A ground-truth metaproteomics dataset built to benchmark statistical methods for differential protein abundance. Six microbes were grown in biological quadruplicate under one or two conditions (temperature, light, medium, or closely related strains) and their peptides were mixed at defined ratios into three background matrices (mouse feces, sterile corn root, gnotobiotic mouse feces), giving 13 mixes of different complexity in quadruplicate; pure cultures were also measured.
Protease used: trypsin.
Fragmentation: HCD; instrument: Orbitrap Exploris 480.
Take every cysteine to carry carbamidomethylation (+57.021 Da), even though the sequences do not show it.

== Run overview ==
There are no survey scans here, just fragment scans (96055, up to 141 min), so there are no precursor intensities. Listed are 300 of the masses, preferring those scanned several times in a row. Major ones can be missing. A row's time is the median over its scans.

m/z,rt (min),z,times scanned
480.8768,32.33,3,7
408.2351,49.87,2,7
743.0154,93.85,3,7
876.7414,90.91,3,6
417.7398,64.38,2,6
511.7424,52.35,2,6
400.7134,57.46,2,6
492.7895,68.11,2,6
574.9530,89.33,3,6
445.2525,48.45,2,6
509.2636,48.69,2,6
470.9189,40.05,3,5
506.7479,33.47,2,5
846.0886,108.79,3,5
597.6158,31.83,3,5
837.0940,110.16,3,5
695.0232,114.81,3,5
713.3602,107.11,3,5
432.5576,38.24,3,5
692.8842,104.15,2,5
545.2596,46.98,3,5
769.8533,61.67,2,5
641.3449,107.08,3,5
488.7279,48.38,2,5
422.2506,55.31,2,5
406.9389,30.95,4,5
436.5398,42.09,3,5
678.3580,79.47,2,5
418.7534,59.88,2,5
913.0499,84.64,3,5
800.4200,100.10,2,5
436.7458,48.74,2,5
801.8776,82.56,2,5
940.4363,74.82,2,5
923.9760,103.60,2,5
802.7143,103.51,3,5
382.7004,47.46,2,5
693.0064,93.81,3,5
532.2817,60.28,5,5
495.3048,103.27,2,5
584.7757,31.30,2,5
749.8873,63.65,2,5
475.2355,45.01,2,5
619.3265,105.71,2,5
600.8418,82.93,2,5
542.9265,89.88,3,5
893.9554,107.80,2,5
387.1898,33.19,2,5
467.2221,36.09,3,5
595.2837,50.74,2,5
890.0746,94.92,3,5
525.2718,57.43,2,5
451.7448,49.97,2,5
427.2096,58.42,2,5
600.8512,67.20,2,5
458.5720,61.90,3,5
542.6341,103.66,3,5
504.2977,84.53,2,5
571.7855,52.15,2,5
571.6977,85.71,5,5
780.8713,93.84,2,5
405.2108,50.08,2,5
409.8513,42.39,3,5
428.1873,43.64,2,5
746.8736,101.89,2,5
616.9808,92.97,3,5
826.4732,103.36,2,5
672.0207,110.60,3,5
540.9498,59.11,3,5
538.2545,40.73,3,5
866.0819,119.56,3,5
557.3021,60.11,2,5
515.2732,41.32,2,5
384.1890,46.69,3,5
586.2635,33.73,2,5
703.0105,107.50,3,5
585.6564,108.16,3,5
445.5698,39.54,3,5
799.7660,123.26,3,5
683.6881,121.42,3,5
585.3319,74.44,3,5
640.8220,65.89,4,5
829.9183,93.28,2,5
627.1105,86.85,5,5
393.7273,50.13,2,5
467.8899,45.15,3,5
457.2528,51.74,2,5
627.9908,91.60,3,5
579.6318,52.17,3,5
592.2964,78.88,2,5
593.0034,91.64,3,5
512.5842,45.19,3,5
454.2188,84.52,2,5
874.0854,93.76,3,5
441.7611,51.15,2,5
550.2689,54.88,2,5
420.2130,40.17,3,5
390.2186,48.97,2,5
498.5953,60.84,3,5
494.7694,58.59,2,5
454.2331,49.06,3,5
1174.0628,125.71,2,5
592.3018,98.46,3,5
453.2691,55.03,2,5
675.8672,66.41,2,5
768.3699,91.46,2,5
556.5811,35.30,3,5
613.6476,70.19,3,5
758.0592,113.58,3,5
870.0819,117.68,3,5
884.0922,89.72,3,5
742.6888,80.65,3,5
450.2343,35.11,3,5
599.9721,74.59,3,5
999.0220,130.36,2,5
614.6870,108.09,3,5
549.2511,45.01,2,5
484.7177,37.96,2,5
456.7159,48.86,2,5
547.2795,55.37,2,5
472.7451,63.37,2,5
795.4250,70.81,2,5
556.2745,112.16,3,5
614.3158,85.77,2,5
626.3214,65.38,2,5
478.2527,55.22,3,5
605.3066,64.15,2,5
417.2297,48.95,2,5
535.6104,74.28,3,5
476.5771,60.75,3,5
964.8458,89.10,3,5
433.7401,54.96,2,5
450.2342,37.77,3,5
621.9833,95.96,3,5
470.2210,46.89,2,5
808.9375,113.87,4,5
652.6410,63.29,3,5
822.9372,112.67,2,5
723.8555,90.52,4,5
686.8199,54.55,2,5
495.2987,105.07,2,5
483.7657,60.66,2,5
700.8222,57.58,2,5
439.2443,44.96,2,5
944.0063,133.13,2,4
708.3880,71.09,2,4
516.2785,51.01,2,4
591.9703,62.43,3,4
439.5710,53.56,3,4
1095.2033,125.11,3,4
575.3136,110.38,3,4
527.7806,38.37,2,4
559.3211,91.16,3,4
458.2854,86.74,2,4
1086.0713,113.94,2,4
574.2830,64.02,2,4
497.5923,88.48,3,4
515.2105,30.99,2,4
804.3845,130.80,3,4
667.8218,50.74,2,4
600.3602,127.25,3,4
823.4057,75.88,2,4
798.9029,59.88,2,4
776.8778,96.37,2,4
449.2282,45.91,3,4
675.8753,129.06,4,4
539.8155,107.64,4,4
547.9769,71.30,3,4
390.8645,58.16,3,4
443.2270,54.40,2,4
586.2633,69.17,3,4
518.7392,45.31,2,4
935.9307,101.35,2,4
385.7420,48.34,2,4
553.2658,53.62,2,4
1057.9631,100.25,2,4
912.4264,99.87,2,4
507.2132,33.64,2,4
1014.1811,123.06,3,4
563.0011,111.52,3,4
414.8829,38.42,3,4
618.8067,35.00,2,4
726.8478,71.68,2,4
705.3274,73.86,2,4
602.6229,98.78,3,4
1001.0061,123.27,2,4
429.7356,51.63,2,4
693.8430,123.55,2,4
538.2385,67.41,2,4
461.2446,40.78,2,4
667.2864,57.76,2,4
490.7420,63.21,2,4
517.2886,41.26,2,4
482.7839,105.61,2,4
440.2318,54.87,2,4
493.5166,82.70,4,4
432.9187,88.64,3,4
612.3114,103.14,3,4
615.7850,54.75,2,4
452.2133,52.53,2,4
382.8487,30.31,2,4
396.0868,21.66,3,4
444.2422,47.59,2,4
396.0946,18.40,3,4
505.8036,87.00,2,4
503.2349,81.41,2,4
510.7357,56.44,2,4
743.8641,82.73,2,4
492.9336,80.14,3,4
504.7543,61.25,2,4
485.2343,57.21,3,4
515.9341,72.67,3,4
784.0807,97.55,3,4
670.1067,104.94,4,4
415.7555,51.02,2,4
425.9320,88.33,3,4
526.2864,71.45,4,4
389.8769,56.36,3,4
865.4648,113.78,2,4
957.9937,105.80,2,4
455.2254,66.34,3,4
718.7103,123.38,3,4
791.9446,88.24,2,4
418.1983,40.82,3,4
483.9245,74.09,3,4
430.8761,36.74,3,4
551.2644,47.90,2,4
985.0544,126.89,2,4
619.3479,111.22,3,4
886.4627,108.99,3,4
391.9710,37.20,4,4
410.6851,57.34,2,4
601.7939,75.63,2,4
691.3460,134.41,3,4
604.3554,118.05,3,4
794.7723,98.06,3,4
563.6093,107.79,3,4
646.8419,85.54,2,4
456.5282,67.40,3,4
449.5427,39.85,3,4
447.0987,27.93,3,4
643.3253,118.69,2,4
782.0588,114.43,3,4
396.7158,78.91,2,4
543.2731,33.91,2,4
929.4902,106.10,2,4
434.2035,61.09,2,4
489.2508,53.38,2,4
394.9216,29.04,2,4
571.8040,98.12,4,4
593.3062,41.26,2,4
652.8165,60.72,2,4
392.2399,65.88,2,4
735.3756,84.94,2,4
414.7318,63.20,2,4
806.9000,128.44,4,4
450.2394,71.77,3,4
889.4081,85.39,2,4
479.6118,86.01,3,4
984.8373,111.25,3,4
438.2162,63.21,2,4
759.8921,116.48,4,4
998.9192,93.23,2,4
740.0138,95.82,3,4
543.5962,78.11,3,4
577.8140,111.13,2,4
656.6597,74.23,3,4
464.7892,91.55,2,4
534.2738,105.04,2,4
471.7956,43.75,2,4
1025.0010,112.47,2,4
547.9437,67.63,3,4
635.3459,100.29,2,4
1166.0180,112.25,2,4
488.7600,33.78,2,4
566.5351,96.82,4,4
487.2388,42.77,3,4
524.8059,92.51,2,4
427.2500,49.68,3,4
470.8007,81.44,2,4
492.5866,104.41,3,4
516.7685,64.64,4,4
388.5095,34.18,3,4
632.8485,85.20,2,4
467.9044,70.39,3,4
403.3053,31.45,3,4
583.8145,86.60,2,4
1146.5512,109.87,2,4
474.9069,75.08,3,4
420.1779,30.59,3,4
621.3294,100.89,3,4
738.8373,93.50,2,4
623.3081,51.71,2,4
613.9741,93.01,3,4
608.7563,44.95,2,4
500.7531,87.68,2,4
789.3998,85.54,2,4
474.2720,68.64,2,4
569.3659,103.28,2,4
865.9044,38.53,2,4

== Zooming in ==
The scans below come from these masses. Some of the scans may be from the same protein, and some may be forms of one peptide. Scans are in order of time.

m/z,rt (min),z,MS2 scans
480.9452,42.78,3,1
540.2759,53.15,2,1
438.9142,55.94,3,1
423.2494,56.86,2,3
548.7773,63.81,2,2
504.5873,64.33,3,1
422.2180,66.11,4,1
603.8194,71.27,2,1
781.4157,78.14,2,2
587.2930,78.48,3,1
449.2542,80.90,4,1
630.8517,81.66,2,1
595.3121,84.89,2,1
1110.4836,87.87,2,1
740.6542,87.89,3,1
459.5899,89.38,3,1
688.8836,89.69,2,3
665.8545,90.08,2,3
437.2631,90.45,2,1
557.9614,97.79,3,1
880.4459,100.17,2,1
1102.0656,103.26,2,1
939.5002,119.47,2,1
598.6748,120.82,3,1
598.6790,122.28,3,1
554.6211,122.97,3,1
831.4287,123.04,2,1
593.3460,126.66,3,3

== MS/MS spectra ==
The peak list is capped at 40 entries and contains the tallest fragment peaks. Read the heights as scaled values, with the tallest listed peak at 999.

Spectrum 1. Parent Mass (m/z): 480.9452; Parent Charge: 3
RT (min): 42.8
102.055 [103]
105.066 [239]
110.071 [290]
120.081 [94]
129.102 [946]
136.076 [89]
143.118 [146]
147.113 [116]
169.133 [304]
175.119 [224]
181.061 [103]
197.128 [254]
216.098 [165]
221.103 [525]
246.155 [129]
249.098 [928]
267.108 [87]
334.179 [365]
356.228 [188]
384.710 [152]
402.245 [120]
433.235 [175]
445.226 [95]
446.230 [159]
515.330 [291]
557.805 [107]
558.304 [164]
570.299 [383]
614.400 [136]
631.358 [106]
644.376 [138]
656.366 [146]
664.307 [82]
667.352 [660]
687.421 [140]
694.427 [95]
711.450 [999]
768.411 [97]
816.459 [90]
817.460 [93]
Possible sequences:
* KPVFTAKPPNPSR at M+2 (0.90)
Source protein: GntR family transcriptional regulator (RL3849, Q1MCJ1, Rhizobium johnstonii)
Peak labels:
120.081: imm. F
175.119: y1
334.179: y6 2+
557.805: y10 2+
558.304: y10 2+ iso1
570.299: y5
644.376: b6
667.352: y6

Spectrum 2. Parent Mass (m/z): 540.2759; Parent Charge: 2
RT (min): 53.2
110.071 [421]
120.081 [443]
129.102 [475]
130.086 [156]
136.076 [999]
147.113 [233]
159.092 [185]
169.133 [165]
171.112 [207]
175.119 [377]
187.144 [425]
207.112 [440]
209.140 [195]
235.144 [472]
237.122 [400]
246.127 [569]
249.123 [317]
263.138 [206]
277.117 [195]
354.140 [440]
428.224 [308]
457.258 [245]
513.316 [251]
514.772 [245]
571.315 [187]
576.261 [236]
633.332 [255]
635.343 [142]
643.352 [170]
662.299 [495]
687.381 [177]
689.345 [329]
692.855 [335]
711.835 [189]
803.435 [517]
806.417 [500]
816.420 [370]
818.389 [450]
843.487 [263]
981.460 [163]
Possible sequences:
* FEGLTAQSAR (0.60)
* other (0.40)
Source protein: Putative auto-transporter adhesin head GIN domain-containing protein (RL3100, Q1MEP0, Rhizobium johnstonii), if the peptide is right
Peak labels:
120.081: imm. F
175.119: y1
249.123: a2
277.117: b2
633.332: y6
803.435: y8

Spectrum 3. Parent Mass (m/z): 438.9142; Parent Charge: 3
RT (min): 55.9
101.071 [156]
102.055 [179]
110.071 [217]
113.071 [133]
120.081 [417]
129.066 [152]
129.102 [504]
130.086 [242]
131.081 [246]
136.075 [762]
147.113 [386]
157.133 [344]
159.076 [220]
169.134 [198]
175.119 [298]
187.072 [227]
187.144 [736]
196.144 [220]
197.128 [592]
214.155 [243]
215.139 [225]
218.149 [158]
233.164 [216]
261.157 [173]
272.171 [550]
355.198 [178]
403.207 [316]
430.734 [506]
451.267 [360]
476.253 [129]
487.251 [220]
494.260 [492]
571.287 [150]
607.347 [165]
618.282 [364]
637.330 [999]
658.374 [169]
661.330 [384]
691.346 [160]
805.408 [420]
Possible sequences:
* GTVDTLLKPENK (0.90)
Source protein: Conserved hypothetical exported protein (RL0447, Q1MM64, Rhizobium johnstonii)
Peak labels:
102.055: imm. E
129.102: y1-H2O
130.086: y1-NH3
131.081: y2 2+
147.113: y1
159.076: b2
261.157: y2
487.251: y4

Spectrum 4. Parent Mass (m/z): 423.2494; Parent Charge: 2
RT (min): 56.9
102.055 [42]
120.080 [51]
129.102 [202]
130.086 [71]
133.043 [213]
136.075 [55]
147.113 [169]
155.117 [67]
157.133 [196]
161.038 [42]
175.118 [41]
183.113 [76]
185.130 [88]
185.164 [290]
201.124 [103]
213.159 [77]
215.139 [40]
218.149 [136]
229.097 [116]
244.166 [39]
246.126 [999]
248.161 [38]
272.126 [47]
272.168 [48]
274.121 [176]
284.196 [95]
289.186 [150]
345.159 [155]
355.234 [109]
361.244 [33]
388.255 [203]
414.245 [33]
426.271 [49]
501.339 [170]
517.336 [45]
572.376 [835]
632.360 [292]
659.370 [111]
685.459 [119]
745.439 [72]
Possible sequences:
* CLAIVAAK (0.99)
Source protein: Aminopyrimidine aminohydrolase (RL0255, Q1MMQ7, Rhizobium johnstonii)
Peak labels:
129.102: y1-H2O
130.086: y1-NH3
133.043: a1
147.113: y1
157.133: int(LA-CO)
185.130: int(LA)
185.164: int(IV-CO)
201.124: y2-NH3
213.159: int(IV)
218.149: y2
246.126: a2
274.121: b2
284.196: int(AIV)
289.186: y3
345.159: b3
355.234: int(AIVA)
388.255: y4
414.245: parent-H2O 2+
501.339: y5
572.376: y6
685.459: y7

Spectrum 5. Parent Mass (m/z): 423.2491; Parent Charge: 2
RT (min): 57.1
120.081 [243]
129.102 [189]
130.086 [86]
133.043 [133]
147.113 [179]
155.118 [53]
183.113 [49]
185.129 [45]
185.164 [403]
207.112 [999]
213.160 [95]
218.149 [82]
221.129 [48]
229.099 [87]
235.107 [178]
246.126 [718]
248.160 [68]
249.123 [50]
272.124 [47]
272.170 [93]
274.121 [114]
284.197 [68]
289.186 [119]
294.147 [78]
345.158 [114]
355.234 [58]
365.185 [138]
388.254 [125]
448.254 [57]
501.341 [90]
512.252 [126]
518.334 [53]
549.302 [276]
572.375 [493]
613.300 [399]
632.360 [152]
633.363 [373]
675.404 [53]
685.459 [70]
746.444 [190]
The same precursor as scan 4 and at about the same time. The peaks in common include that scan's b3, y1, y2, y3, y4, y5, y6 and y7.
Possible sequences:
* CLAIVAAK (0.99)
Source protein: Aminopyrimidine aminohydrolase (RL0255, Q1MMQ7, Rhizobium johnstonii)
Peak labels:
129.102: y1-H2O
130.086: y1-NH3
133.043: a1
147.113: y1
218.149: y2
246.126: a2
274.121: b2
284.197: int(AIV)
289.186: y3
345.158: b3
355.234: int(AIVA)
388.254: y4
501.341: y5
572.375: y6
685.459: y7

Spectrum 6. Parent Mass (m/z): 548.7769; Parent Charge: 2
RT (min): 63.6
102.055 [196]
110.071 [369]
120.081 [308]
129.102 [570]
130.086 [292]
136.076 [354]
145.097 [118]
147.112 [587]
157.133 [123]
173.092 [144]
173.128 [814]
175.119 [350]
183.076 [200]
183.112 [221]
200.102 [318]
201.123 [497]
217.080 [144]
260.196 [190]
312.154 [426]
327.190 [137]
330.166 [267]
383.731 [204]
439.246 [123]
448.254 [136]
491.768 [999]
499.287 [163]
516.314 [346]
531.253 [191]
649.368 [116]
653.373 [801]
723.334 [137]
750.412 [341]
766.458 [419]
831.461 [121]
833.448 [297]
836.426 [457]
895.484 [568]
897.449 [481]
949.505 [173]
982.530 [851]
Possible sequences:
* AQM(ox)TDVFIR (0.99)
Source protein: Aminopyrimidine aminohydrolase (RL0255, Q1MMQ7, Rhizobium johnstonii)
Peak labels:
120.081: imm. F
175.119: y1
183.076: b2-NH3
200.102: b2
649.368: y5
750.412: y6
833.448: y7-CH4SO
897.449: y7
Likely interfering peptide: LSEIHAVAGAK, charge 2, m/z 548.31; its peaks: y1 147.112, b2 201.123, b3 330.166, y6 516.314, y7 653.373, y8 766.458, b10 949.505, y10 982.530

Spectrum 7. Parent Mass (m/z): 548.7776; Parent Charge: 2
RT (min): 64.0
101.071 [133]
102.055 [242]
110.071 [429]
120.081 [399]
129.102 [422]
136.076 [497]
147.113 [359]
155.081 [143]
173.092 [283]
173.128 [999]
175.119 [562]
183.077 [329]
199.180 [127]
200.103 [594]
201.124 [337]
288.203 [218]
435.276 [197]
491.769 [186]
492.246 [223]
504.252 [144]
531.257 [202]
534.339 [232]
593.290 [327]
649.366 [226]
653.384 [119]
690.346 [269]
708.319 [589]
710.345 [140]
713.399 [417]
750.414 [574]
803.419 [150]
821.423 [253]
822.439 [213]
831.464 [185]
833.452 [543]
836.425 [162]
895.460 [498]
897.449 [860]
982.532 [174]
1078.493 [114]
The same precursor as scan 6 and at about the same time. Shared peaks include that scan's b2, y1, y5, y6 and y7.
Possible sequences:
* AQM(ox)TDVFIR (0.99)
Source protein: Aminopyrimidine aminohydrolase (RL0255, Q1MMQ7, Rhizobium johnstonii)
Peak labels:
101.071: imm. Q
120.081: imm. F
175.119: y1
183.077: b2-NH3
200.103: b2
288.203: y2
435.276: y3
504.252: y8-H2O 2+
534.339: y4
649.366: y5
750.414: y6
833.452: y7-CH4SO
897.449: y7

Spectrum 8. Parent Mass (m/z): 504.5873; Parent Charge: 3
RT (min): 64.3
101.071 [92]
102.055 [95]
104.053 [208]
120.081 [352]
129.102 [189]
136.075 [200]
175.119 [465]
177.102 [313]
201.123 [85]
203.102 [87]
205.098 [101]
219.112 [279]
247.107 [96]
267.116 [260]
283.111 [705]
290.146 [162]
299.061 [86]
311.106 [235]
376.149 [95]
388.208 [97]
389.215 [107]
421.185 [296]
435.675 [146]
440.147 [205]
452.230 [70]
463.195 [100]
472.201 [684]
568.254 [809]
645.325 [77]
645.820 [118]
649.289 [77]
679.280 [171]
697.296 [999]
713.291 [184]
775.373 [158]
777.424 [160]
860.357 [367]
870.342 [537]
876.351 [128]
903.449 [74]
Possible sequences:
* GFQYLKDDIQER (0.90)
Source protein: Flagellar protein FliL (fliL, Q1MLE4, Rhizobium johnstonii)
Peak labels:
101.071: imm. Q
102.055: imm. E
120.081: imm. F
136.075: imm. Y
175.119: y1
177.102: a2
205.098: b2
452.230: y7 2+
645.325: y10-H2O 2+
645.820: y10-NH3 2+
775.373: y6
903.449: y7
Likely interfering peptide: M(ox)YEFMDR, charge 2, m/z 504.20; its peaks: y2 290.146, b2 311.106, y3 421.185, b3 440.147, y4 568.254, y5 697.296, y6 860.357

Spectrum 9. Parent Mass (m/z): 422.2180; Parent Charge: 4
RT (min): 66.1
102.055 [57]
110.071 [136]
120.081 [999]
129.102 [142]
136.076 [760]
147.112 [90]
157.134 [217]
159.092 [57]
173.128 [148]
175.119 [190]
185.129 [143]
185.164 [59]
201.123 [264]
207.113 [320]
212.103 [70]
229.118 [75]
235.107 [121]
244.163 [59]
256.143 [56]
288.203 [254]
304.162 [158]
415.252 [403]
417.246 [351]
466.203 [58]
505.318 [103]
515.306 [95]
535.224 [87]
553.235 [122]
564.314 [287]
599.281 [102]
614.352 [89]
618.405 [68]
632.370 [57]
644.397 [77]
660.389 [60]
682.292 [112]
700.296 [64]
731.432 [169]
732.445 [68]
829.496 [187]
Possible sequences: not identified

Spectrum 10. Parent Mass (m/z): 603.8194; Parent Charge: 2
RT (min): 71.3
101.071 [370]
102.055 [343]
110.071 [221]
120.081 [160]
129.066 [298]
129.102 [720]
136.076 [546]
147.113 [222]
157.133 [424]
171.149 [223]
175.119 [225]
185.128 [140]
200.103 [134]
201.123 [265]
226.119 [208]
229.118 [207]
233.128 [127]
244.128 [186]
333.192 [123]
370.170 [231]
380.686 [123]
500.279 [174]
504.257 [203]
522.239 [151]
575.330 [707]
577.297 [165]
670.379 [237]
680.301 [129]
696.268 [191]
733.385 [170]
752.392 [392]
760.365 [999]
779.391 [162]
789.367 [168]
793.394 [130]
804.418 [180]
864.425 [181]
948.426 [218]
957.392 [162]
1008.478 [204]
Possible sequences:
* EVIALTDM(ox)AAR at M+1 (0.65)
* other (0.35)
Source protein: Aminopyrimidine aminohydrolase (RL0255, Q1MMQ7, Rhizobium johnstonii), if the peptide is right
Peak labels:
102.055: a1
175.119: y1
201.123: a2
229.118: b2
680.301: y6
793.394: y7
864.425: y8

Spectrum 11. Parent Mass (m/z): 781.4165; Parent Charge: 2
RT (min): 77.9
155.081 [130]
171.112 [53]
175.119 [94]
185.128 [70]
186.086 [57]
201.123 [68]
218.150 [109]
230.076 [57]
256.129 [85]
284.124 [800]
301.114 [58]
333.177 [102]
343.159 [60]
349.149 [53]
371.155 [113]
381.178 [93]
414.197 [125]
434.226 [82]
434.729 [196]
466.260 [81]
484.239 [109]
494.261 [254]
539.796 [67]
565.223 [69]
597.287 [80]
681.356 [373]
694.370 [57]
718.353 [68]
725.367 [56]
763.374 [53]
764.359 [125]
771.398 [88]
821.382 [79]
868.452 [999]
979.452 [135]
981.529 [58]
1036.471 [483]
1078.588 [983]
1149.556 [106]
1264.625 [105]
Possible sequences:
* ISPGEPLPPEGEIAR (0.90)
Source protein: GntR family transcriptional regulator (RL3849, Q1MCJ1, Rhizobium johnstonii)
Peak labels:
155.081: int(PG)
175.119: y1
201.123: b2
284.124: int(PGE)
371.155: int(SPGE)
381.178: int(PGEP)
434.729: y8 2+
484.239: b5
494.261: int(PGEPL)
539.796: y10 2+
597.287: int(PEGEIA)
681.356: y13 2+
694.370: b7
771.398: y7
868.452: y8
981.529: y9
1078.588: y10
Likely interfering peptide: IANDLGGTSDMLAER, charge 2, m/z 781.88; its peaks: b2 185.128, b4 414.197, y7 821.382, y9 979.452, y10 1036.471, y11 1149.556

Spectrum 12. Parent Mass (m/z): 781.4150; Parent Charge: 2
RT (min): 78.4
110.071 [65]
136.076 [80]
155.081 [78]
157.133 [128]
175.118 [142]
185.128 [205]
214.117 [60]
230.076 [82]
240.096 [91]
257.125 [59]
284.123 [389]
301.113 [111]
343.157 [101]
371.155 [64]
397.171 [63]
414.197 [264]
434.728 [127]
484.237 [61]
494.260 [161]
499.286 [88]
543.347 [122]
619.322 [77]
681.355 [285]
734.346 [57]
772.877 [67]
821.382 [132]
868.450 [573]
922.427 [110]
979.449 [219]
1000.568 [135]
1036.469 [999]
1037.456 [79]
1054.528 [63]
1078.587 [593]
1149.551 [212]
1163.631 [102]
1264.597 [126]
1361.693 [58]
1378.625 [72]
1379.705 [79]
Same precursor as scan 11 and at about the same time. The peaks in common include that scan's b5, y1, y8, y8 2+, y10 and y13 2+.
Possible sequences:
* ISPGEPLPPEGEIAR (0.90)
Source protein: GntR family transcriptional regulator (RL3849, Q1MCJ1, Rhizobium johnstonii)
Peak labels:
175.118: y1
284.123: int(PGE)
371.155: int(SPGE)
434.728: y8 2+
484.237: b5
494.260: int(PGEPL)
681.355: y13 2+
868.450: y8
1078.587: y10
1361.693: y13
Likely interfering peptide: IANDLGGTSDMLAER, charge 2, m/z 781.88; its peaks: b2 185.128, b4 414.197, y5 619.322, y6 734.346, y7 821.382, y8 922.427, y9 979.449, y10 1036.469, y11 1149.551, y13 1378.625

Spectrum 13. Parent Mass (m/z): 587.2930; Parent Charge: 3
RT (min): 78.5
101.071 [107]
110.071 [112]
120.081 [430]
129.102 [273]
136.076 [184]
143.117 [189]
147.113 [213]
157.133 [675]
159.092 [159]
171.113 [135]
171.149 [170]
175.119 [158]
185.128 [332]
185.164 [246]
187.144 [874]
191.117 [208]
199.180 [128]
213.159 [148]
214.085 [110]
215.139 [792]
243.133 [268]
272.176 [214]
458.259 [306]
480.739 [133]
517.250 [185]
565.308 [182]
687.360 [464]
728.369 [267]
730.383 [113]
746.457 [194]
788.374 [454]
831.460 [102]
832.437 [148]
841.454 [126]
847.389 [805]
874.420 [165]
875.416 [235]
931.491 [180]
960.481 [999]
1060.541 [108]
Possible sequences:
* ALSGESMDKIYGYAVR (0.90)
Source protein: GntR family transcriptional regulator (RL3849, Q1MCJ1, Rhizobium johnstonii)
Peak labels:
136.076: imm. Y
157.133: a2
175.119: y1
185.128: b2
565.308: y5
728.369: y6
788.374: y14 2+
841.454: y7

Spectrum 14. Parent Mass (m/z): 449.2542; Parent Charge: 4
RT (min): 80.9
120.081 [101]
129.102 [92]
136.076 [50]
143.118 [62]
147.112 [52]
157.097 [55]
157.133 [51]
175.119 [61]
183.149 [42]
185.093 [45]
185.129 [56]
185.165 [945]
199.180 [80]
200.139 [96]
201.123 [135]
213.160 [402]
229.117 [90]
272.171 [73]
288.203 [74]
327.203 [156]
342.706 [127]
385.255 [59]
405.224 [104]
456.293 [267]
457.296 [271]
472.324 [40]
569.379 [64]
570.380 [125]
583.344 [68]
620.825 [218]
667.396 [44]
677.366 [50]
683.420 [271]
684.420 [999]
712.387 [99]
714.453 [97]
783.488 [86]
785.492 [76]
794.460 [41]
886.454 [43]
Possible sequences:
* LVIDLPGSIHYRPGEK (0.90)
Source protein: Putative auto-transporter adhesin head GIN domain-containing protein (RL3100, Q1MEP0, Rhizobium johnstonii)
Peak labels:
129.102: y1-H2O
136.076: imm. Y
147.112: y1
185.165: a2
213.160: b2
620.825: y11 2+
677.366: y12 2+
886.454: y7
Likely interfering peptide: LVNIALPR, charge 2, m/z 448.29; its peaks: y1 175.119, y2 272.171, b3 327.203, y3 385.255, y4 456.293, y5 569.379, y6 683.420

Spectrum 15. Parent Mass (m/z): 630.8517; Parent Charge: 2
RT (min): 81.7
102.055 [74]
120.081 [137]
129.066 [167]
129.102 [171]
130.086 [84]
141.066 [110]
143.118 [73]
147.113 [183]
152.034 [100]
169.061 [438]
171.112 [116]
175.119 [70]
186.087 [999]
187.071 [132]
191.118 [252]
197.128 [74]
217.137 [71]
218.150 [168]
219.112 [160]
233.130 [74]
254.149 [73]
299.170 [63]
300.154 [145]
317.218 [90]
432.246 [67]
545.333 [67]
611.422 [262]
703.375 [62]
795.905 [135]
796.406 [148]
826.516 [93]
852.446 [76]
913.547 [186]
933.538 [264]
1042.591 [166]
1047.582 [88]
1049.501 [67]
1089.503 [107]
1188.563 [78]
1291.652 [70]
Possible sequences:
* AFESSQPILLR (0.99)
Source protein: CDP-glucose 4,6-dehydratase (RL0245, Q1MMR7, Rhizobium johnstonii)
Peak labels:
102.055: imm. E
120.081: imm. F
175.119: y1
191.118: a2
219.112: b2
611.422: y5
826.516: y7
913.547: y8
1042.591: y9
Likely interfering peptide: GQLGELDENPYKLDVAK, charge 3, m/z 630.33; its peaks: y1 147.113, b2 186.087, y2 218.150, b3 299.170, y3 317.218, y4 432.246, y5 545.333, y8 933.538, y9 1047.582, y11 1291.652

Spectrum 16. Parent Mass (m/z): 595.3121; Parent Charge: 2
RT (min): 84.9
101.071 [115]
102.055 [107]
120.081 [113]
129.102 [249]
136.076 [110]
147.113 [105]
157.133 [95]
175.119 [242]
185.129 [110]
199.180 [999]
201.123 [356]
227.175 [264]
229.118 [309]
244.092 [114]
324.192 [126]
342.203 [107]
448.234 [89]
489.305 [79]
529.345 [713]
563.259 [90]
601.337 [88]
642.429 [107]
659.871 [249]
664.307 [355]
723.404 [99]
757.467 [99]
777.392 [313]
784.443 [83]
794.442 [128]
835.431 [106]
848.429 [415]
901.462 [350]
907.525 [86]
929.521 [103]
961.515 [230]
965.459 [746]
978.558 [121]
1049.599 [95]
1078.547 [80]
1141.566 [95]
Possible sequences:
* EVIALTDMAAR (0.90)
Source protein: Aminopyrimidine aminohydrolase (RL0255, Q1MMQ7, Rhizobium johnstonii)
Peak labels:
102.055: a1
175.119: y1
201.123: a2
229.118: b2
324.192: b3-H2O
342.203: b3
448.234: y4
563.259: y5
664.307: y6
777.392: y7
848.429: y8
961.515: y9

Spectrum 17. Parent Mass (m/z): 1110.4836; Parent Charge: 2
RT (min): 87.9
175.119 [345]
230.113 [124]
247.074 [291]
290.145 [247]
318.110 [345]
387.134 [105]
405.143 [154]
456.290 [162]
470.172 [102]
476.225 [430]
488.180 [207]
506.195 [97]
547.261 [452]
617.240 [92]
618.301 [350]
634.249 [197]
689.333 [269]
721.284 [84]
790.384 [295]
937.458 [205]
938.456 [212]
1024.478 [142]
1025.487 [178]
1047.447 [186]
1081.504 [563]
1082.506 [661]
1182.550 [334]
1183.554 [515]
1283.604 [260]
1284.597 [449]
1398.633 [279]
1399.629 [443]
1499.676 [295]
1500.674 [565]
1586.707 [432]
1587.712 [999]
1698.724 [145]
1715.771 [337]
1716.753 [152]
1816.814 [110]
Possible sequences:
* MDASTQSTDTTGSFTAAAWDR (0.99)
Source protein: Aminopyrimidine aminohydrolase (RL0255, Q1MMQ7, Rhizobium johnstonii)
Peak labels:
175.119: y1
230.113: int(TQ)
247.074: b2
290.145: y2
318.110: b3
387.134: b4-H2O
405.143: b4
476.225: y3
488.180: b5-H2O
506.195: b5
547.261: y4
618.301: y5
634.249: b6
689.333: y6
721.284: b7
790.384: y7
937.458: y8
938.456: y8 iso1
1024.478: y9
1025.487: y9 iso1
1081.504: y10
1082.506: y10 iso1
1182.550: y11
1283.604: y12
1398.633: y13
1399.629: y13 iso1
1499.676: y14
1586.707: y15

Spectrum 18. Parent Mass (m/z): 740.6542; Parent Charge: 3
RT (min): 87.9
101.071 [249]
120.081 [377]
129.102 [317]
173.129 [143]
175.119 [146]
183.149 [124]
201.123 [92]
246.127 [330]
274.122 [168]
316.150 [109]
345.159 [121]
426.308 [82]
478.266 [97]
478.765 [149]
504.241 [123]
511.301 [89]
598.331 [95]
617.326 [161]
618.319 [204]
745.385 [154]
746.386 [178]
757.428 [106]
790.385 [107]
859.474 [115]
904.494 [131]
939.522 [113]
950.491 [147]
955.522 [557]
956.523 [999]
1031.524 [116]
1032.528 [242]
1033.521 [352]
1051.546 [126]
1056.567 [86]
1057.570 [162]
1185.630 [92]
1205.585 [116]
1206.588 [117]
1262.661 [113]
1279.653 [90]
Possible sequences:
* MDASTQSTDTTGSFTAAAWDR (0.60)
* other (0.40)
Source protein: Aminopyrimidine aminohydrolase (RL0255, Q1MMQ7, Rhizobium johnstonii), if the peptide is right
Peak labels:
101.071: imm. Q
120.081: imm. F
175.119: y1
504.241: y9-NH3 2+
790.385: y7
Likely interfering peptide: KIAIGEGSFQQTPLQIEAER, charge 3, m/z 739.06; its peaks: b4 426.308, y5 617.326, y6 745.385, y8 955.522, y9 1056.567

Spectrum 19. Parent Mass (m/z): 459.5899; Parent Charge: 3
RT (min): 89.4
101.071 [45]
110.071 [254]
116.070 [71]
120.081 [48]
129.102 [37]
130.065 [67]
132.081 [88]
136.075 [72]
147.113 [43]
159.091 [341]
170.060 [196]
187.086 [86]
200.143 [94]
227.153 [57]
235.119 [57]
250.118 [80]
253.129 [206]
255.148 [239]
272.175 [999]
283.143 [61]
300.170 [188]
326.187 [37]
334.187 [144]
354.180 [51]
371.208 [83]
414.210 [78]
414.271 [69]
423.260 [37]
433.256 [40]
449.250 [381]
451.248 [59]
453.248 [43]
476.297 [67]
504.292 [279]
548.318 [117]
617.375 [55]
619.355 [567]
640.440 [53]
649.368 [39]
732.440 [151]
Possible sequences:
* HYILQDALYLK (0.90)
Source protein: Aminopyrimidine aminohydrolase (RL0255, Q1MMQ7, Rhizobium johnstonii)
Peak labels:
101.071: imm. Q
110.071: imm. H
129.102: y1-H2O
136.075: imm. Y
147.113: y1
255.148: b4-H2O 2+
414.210: b3
423.260: y3
Likely interfering peptide: WIAVPVHP, charge 2, m/z 459.76; its peaks: y1 116.070, y2 253.129, b2 300.170, b3 371.208, y4 449.250, y5 548.318, y6 619.355, y7 732.440

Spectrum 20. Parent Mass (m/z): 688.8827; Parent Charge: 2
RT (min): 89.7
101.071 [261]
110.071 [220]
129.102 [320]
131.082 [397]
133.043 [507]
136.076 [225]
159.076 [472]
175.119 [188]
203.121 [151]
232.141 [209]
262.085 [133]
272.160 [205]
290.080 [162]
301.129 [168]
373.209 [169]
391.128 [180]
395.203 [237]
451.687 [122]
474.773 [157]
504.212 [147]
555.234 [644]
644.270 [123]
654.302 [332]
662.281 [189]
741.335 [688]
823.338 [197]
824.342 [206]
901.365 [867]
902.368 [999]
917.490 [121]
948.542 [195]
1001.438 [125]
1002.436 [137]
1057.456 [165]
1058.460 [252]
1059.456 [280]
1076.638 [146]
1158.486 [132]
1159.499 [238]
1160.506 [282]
Possible sequences:
* HYILQDALYLK (0.60)
* other (0.40)
Source protein: Aminopyrimidine aminohydrolase (RL0255, Q1MMQ7, Rhizobium johnstonii), if the peptide is right
Peak labels:
101.071: imm. Q
110.071: imm. H
129.102: y1-H2O
136.076: imm. Y
301.129: b2
1076.638: y9
Likely interfering peptide: SALTCEIQTGVCSVCYGR, charge 3, m/z 687.64; its peaks: b2 159.076, y1 175.119, y2 232.141, b3 272.160, b4 373.209, y3 395.203, y4 555.234, y5 654.302, b6 662.281, y6 741.335, y7 901.365, y9 1057.456

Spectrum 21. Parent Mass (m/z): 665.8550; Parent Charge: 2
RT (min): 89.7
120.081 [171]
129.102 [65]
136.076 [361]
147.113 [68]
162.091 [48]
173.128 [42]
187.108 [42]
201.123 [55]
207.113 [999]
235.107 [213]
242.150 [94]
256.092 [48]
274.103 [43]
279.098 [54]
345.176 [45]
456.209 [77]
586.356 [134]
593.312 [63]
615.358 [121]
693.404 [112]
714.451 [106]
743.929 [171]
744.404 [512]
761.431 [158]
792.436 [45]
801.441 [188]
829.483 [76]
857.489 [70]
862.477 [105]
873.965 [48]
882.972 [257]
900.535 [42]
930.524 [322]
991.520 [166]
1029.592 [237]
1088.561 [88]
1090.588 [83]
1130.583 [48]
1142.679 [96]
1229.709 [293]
Possible sequences:
* LSDGTLPPEVFR (0.90)
Source protein: Aminopyrimidine aminohydrolase (RL0255, Q1MMQ7, Rhizobium johnstonii)
Peak labels:
120.081: imm. F
173.128: a2
201.123: b2
456.209: b5-H2O
744.404: y6
857.489: y7
991.520: b10-H2O
1130.583: y10
Likely interfering peptide: GAIVETPLTFQR, charge 2, m/z 666.37; its peaks: b3 242.150, y6 761.431, y7 862.477, y9 1090.588

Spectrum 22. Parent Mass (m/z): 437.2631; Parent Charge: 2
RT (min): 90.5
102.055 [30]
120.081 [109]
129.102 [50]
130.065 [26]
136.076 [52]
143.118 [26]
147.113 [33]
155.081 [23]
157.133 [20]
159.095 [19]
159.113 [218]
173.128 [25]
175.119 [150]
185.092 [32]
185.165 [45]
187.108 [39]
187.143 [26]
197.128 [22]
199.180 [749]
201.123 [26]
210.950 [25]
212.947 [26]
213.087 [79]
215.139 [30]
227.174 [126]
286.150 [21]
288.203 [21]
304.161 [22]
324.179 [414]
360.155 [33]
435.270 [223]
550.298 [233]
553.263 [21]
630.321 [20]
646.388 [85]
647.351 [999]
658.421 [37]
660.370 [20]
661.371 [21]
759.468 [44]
Possible sequences:
* LIPDFIR (0.85)
* other (0.15)
Source protein: CDP-glucose 4,6-dehydratase (RL0245, Q1MMR7, Rhizobium johnstonii)
Peak labels:
120.081: imm. F
175.119: y1
185.092: int(PD-CO)
199.180: a2
213.087: int(PD)
227.174: b2
288.203: y2
324.179: y5 2+
360.155: int(PDF)
435.270: y3
550.298: y4
630.321: y5-NH3
647.351: y5

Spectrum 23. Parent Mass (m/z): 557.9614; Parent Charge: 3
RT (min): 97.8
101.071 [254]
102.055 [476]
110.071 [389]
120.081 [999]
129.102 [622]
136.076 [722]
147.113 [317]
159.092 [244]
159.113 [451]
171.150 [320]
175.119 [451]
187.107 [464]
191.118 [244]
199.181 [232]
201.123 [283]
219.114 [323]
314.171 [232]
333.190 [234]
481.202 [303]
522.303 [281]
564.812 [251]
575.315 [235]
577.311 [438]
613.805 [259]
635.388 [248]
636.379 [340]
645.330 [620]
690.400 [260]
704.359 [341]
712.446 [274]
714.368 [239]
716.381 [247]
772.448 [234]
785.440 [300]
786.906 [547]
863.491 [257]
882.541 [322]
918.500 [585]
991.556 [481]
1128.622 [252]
Possible sequences:
* VSEDIHQDILAYIR (0.99)
Source protein: Flagellar protein FliL (fliL, Q1MLE4, Rhizobium johnstonii)
Peak labels:
101.071: imm. Q
102.055: imm. E
110.071: imm. H
136.076: imm. Y
159.113: a2
175.119: y1
187.107: b2
522.303: y4
564.812: y9 2+
635.388: y5
786.906: y13 2+
863.491: y7
991.556: y8
1128.622: y9

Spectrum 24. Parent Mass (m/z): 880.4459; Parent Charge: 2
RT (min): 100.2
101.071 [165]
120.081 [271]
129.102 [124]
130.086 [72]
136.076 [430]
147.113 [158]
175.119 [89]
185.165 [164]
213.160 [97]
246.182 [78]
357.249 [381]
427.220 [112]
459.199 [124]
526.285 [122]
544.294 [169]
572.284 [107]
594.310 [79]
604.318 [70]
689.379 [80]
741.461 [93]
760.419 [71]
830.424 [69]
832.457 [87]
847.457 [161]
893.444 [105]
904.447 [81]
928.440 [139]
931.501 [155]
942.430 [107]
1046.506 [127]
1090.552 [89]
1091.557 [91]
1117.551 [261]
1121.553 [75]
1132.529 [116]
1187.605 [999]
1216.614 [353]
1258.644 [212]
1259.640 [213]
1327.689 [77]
Possible sequences:
* LGLGCAPGWSASQLDVK at M+1 (0.99)
Source protein: Putative auto-transporter adhesin head GIN domain-containing protein (RL3100, Q1MEP0, Rhizobium johnstonii)
Peak labels:
101.071: imm. Q
129.102: y1-H2O
130.086: y1-NH3
147.113: y1
246.182: y2
544.294: a6
572.284: b6
594.310: y11 2+
689.379: y6
760.419: y7
830.424: y8-NH3
847.457: y8
1090.552: y10
1091.557: y10 iso1
1187.605: y11
1258.644: y12
1259.640: y12 iso1

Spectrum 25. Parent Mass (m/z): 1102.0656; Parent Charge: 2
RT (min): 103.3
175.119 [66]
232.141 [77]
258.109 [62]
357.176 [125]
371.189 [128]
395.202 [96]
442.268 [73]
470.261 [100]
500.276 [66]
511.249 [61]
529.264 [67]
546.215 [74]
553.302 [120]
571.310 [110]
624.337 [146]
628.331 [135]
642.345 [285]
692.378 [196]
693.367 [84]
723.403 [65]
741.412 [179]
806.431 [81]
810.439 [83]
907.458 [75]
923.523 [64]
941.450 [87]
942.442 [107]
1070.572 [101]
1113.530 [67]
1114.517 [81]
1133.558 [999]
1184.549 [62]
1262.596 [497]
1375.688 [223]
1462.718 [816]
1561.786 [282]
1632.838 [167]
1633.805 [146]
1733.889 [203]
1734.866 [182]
Possible sequences:
* LGAEVTAVSLEPETNPSLYGR (0.99)
Source protein: CDP-glucose 4,6-dehydratase (RL0245, Q1MMR7, Rhizobium johnstonii)
Peak labels:
175.119: y1
232.141: y2
258.109: int(GAE)
357.176: int(GAEV)
371.189: b4
395.202: y3
442.268: a5
470.261: b5
553.302: b6-H2O
571.310: b6
624.337: b7-H2O
642.345: b7
692.378: y6
723.403: b8-H2O
741.412: b8
806.431: y7
810.439: b9-H2O
907.458: y8
923.523: b10-H2O
1070.572: b11
1133.558: y10
1262.596: y11
1375.688: y12
1462.718: y13
1561.786: y14
1632.838: y15
1733.889: y16

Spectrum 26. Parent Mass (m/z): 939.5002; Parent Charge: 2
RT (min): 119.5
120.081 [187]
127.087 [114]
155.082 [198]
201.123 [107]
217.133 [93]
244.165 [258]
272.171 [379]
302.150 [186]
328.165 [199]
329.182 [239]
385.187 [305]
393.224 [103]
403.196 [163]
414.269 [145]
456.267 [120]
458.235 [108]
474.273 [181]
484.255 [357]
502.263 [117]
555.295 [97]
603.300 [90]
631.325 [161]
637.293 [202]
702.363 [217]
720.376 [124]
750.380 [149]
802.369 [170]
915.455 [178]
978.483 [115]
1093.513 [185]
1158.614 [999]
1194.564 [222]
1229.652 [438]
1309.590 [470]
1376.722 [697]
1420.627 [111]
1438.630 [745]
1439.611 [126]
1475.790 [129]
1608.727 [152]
Possible sequences:
* GPFTVFAPTNEAFAALPK (0.90)
Source protein: Conserved hypothetical exported protein (RL0447, Q1MM64, Rhizobium johnstonii)
Peak labels:
120.081: imm. F
127.087: a2
155.082: b2
244.165: y2
302.150: b3
385.187: b4-H2O
403.196: b4
474.273: a5
484.255: b5-H2O
502.263: b5
631.325: b6-H2O
702.363: b7-H2O
720.376: b7
1158.614: y11
1229.652: y12
1376.722: y13
1475.790: y14
Likely interfering peptide: LSAGIEDTDDLIEDFAR, charge 2, m/z 940.45; its peaks: b2 201.123, b4 329.182, y3 393.224, y5 637.293, y6 750.380, y8 978.483, y9 1093.513, y10 1194.564, y11 1309.590, y12 1438.630

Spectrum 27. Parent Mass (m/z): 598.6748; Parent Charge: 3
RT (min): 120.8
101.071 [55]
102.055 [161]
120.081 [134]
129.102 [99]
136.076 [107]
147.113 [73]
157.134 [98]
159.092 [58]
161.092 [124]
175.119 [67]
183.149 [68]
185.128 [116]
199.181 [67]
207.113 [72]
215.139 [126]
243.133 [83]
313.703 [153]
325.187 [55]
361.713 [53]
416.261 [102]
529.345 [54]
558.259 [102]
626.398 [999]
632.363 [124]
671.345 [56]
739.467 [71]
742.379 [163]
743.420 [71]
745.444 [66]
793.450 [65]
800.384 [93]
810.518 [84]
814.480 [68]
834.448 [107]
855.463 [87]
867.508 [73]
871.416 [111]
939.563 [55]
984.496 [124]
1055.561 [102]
Possible sequences:
* IAPIM(ox)AEIEALPLLQR (0.99)
Source protein: Aminopyrimidine aminohydrolase (RL0255, Q1MMQ7, Rhizobium johnstonii)
Peak labels:
101.071: imm. Q
102.055: imm. E
157.134: a2
175.119: y1
185.128: b2
215.139: int(EI-CO)
243.133: int(EI)
313.703: y5 2+
416.261: y3
529.345: y4
558.259: int(PIM(ox)AE)
626.398: y5
671.345: int(PIM(ox)AEI)
742.379: b7
810.518: y7
855.463: b8
939.563: y8

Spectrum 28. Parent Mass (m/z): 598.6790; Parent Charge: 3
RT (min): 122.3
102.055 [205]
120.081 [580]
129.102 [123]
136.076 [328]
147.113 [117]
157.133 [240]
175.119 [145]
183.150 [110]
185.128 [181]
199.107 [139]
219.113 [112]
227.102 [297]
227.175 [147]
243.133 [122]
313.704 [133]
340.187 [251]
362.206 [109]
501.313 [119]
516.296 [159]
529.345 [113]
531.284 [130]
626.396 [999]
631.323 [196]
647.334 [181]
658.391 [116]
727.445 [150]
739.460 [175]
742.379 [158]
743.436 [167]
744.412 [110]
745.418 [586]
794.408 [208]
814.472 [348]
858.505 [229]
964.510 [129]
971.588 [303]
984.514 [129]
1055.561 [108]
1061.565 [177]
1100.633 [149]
The same precursor as scan 27. The peaks in common include scan 27's b2, b7, y1, y4, y5 and y5 2+.
Possible sequences:
* IAPIM(ox)AEIEALPLLQR (0.90)
Source protein: Aminopyrimidine aminohydrolase (RL0255, Q1MMQ7, Rhizobium johnstonii)
Peak labels:
102.055: imm. E
157.133: a2
175.119: y1
185.128: b2
313.704: y5 2+
529.345: y4
626.396: y5
742.379: b7
984.514: b9
Likely interfering peptide: AFYLAVAPGIFGDISQK, charge 3, m/z 599.66; its peaks: y1 147.113, b2 219.113, y3 362.206, y6 647.334, y7 794.408, y9 964.510, y10 1061.565

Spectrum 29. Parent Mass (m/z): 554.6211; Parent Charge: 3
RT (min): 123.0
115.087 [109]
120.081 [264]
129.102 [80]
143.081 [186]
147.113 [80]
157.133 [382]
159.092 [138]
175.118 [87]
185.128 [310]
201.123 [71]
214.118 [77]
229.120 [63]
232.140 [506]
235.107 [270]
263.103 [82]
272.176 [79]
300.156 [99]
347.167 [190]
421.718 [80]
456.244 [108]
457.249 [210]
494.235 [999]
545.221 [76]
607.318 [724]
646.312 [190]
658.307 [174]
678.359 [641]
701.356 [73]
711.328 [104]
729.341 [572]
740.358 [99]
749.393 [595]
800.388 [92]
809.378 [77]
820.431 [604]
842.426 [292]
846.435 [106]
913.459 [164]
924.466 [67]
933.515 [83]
Possible sequences:
* LADGVSDAIAAALFDGR (0.99)
Source protein: GntR family transcriptional regulator (RL3849, Q1MCJ1, Rhizobium johnstonii)
Peak labels:
115.087: int(AA-CO)
120.081: imm. F
143.081: int(AA)
157.133: a2
175.118: y1
185.128: b2
214.118: int(AAA)
232.140: y2
235.107: int(FD-CO)
263.103: int(FD)
300.156: b3
347.167: y3
456.244: b5
494.235: y4
607.318: y5
658.307: b7
678.359: y6
711.328: b8-H2O
729.341: b8
749.393: y7
820.431: y8
842.426: b9
913.459: b10
933.515: y9

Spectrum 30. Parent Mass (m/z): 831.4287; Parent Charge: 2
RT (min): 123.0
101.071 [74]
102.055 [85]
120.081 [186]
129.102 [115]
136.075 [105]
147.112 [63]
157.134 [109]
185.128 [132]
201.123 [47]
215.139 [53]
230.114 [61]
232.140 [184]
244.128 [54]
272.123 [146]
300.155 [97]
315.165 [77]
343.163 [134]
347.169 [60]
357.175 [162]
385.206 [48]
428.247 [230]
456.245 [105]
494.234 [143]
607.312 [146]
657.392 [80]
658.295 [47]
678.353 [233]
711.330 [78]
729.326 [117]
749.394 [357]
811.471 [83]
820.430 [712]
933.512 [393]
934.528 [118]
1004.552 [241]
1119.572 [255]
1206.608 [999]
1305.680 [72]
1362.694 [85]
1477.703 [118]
The same neutral mass as scan 29, at another charge and at about the same time. Recurring here: scan 29's y2, y3, y4, y5, y6, y7, y8 and y9.
Possible sequences:
* LADGVSDAIAAALFDGR (0.99)
Source protein: GntR family transcriptional regulator (RL3849, Q1MCJ1, Rhizobium johnstonii)
Peak labels:
120.081: imm. F
157.134: a2
185.128: b2
232.140: y2
244.128: int(GVS)
272.123: int(DGV)
300.155: b3
343.163: int(ADGV)
347.169: y3
357.175: b4
428.247: a5
456.245: b5
494.234: y4
607.312: y5
658.295: b7
678.353: y6
711.330: b8-H2O
749.394: y7
820.430: y8
933.512: y9
1004.552: y10
1119.572: y11
1206.608: y12
1305.680: y13
1362.694: y14
1477.703: y15

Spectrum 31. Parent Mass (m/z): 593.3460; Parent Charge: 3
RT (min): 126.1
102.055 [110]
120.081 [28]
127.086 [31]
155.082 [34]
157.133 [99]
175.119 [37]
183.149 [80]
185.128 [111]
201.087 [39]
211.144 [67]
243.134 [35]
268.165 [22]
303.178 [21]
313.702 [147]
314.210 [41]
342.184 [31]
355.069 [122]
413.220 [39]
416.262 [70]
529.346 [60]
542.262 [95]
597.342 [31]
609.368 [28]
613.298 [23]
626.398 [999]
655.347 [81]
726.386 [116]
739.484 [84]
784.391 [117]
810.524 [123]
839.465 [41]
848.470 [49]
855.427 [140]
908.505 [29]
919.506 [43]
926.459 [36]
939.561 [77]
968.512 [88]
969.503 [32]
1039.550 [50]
Compared with scan 27, this peptide measures about 15.99 Da lighter. The peaks in common include scan 27's b2, y1, y3, y4, y5, y5 2+, y7 and y8. Shifted by that mass: that scan's b7 to 726.386, b8 to 839.465.
Possible sequences:
* IAPIMAEIEALPLLQR (0.99)
Source protein: Aminopyrimidine aminohydrolase (RL0255, Q1MMQ7, Rhizobium johnstonii)
Peak labels:
102.055: imm. E
157.133: a2
175.119: y1
183.149: int(PI-CO)
185.128: b2
201.087: int(AE)
211.144: int(PI)
243.134: int(EI)
303.178: y2
313.702: y5 2+
342.184: int(PIM)
413.220: int(APIM)
416.262: y3
529.346: y4
542.262: int(PIMAE)
597.342: b6
609.368: y5-NH3
626.398: y5
655.347: int(PIMAEI)
726.386: b7
739.484: y6
810.524: y7
839.465: b8
939.561: y8
968.512: b9
1039.550: b10

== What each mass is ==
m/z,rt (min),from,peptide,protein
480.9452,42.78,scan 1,KPVFTAKPPNPSR at M+2,GntR family transcriptional regulator (Q1MCJ1)
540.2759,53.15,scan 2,FEGLTAQSAR (uncertain),"Putative auto-transporter adhesin head GIN domain-containing protein (Q1MEP0), if the peptide is right"
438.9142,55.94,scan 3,GTVDTLLKPENK,Conserved hypothetical exported protein (Q1MM64)
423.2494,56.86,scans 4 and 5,CLAIVAAK,Aminopyrimidine aminohydrolase (Q1MMQ7)
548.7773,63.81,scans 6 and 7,AQM(ox)TDVFIR,Aminopyrimidine aminohydrolase (Q1MMQ7)
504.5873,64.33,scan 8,GFQYLKDDIQER,fliL
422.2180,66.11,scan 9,not assigned,-
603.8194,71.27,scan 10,EVIALTDM(ox)AAR at M+1 (uncertain),"Aminopyrimidine aminohydrolase (Q1MMQ7), if the peptide is right"
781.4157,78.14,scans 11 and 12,ISPGEPLPPEGEIAR,GntR family transcriptional regulator (Q1MCJ1)
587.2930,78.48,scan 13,ALSGESMDKIYGYAVR,GntR family transcriptional regulator (Q1MCJ1)
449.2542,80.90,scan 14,LVIDLPGSIHYRPGEK,Putative auto-transporter adhesin head GIN domain-containing protein (Q1MEP0)
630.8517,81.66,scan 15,AFESSQPILLR,"CDP-glucose 4,6-dehydratase (Q1MMR7)"
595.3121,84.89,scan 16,EVIALTDMAAR,Aminopyrimidine aminohydrolase (Q1MMQ7)
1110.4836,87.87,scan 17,MDASTQSTDTTGSFTAAAWDR,Aminopyrimidine aminohydrolase (Q1MMQ7)
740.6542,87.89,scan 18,MDASTQSTDTTGSFTAAAWDR (uncertain),"Aminopyrimidine aminohydrolase (Q1MMQ7), if the peptide is right"
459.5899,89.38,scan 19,HYILQDALYLK,Aminopyrimidine aminohydrolase (Q1MMQ7)
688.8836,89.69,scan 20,HYILQDALYLK (uncertain),"Aminopyrimidine aminohydrolase (Q1MMQ7), if the peptide is right"
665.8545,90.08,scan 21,LSDGTLPPEVFR,Aminopyrimidine aminohydrolase (Q1MMQ7)
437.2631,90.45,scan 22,LIPDFIR,"CDP-glucose 4,6-dehydratase (Q1MMR7)"
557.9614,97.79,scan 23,VSEDIHQDILAYIR,fliL
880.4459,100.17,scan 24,LGLGCAPGWSASQLDVK at M+1,Putative auto-transporter adhesin head GIN domain-containing protein (Q1MEP0)
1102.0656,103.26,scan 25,LGAEVTAVSLEPETNPSLYGR,"CDP-glucose 4,6-dehydratase (Q1MMR7)"
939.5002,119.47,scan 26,GPFTVFAPTNEAFAALPK,Conserved hypothetical exported protein (Q1MM64)
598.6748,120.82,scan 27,IAPIM(ox)AEIEALPLLQR,Aminopyrimidine aminohydrolase (Q1MMQ7)
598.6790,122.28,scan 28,IAPIM(ox)AEIEALPLLQR,Aminopyrimidine aminohydrolase (Q1MMQ7)
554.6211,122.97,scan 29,LADGVSDAIAAALFDGR,GntR family transcriptional regulator (Q1MCJ1)
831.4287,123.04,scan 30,LADGVSDAIAAALFDGR,GntR family transcriptional regulator (Q1MCJ1)
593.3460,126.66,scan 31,IAPIMAEIEALPLLQR,Aminopyrimidine aminohydrolase (Q1MMQ7)

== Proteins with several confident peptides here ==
- Scans 1, 11, 12, 13, 29 and 30: 4 peptides of GntR family transcriptional regulator (RL3849, Q1MCJ1, Rhizobium johnstonii). These scans cover residues 8-52 and 86-101 of its 252 residues.
- Scans 3 and 26: 2 peptides of Conserved hypothetical exported protein (RL0447, Q1MM64, Rhizobium johnstonii). These scans cover residues 69-98 of its 184 residues.
- Scans 4, 5, 6, 7, 16, 17, 19, 21, 27, 28 and 31: 7 peptides of Aminopyrimidine aminohydrolase (RL0255, Q1MMQ7, Rhizobium johnstonii). These scans cover residues 2-61, 66-73, 187-197 and 205-213 of its 233 residues. Scans 10, 18 and 20 may belong here too.
- Scans 8 and 23: 2 peptides of Flagellar protein FliL (fliL, Q1MLE4, Rhizobium johnstonii). These scans cover residues 112-125 and 137-148 of its 168 residues.
- Scans 14 and 24: 2 peptides of Putative auto-transporter adhesin head GIN domain-containing protein (RL3100, Q1MEP0, Rhizobium johnstonii). These scans cover residues 64-79 and 101-117 of its 234 residues. Scan 2 may belong here too.
- Scans 15, 22 and 25: 3 peptides of CDP-glucose 4,6-dehydratase (RL0245, Q1MMR7, Rhizobium johnstonii). These scans cover residues 35-55 and 205-222 of its 357 residues.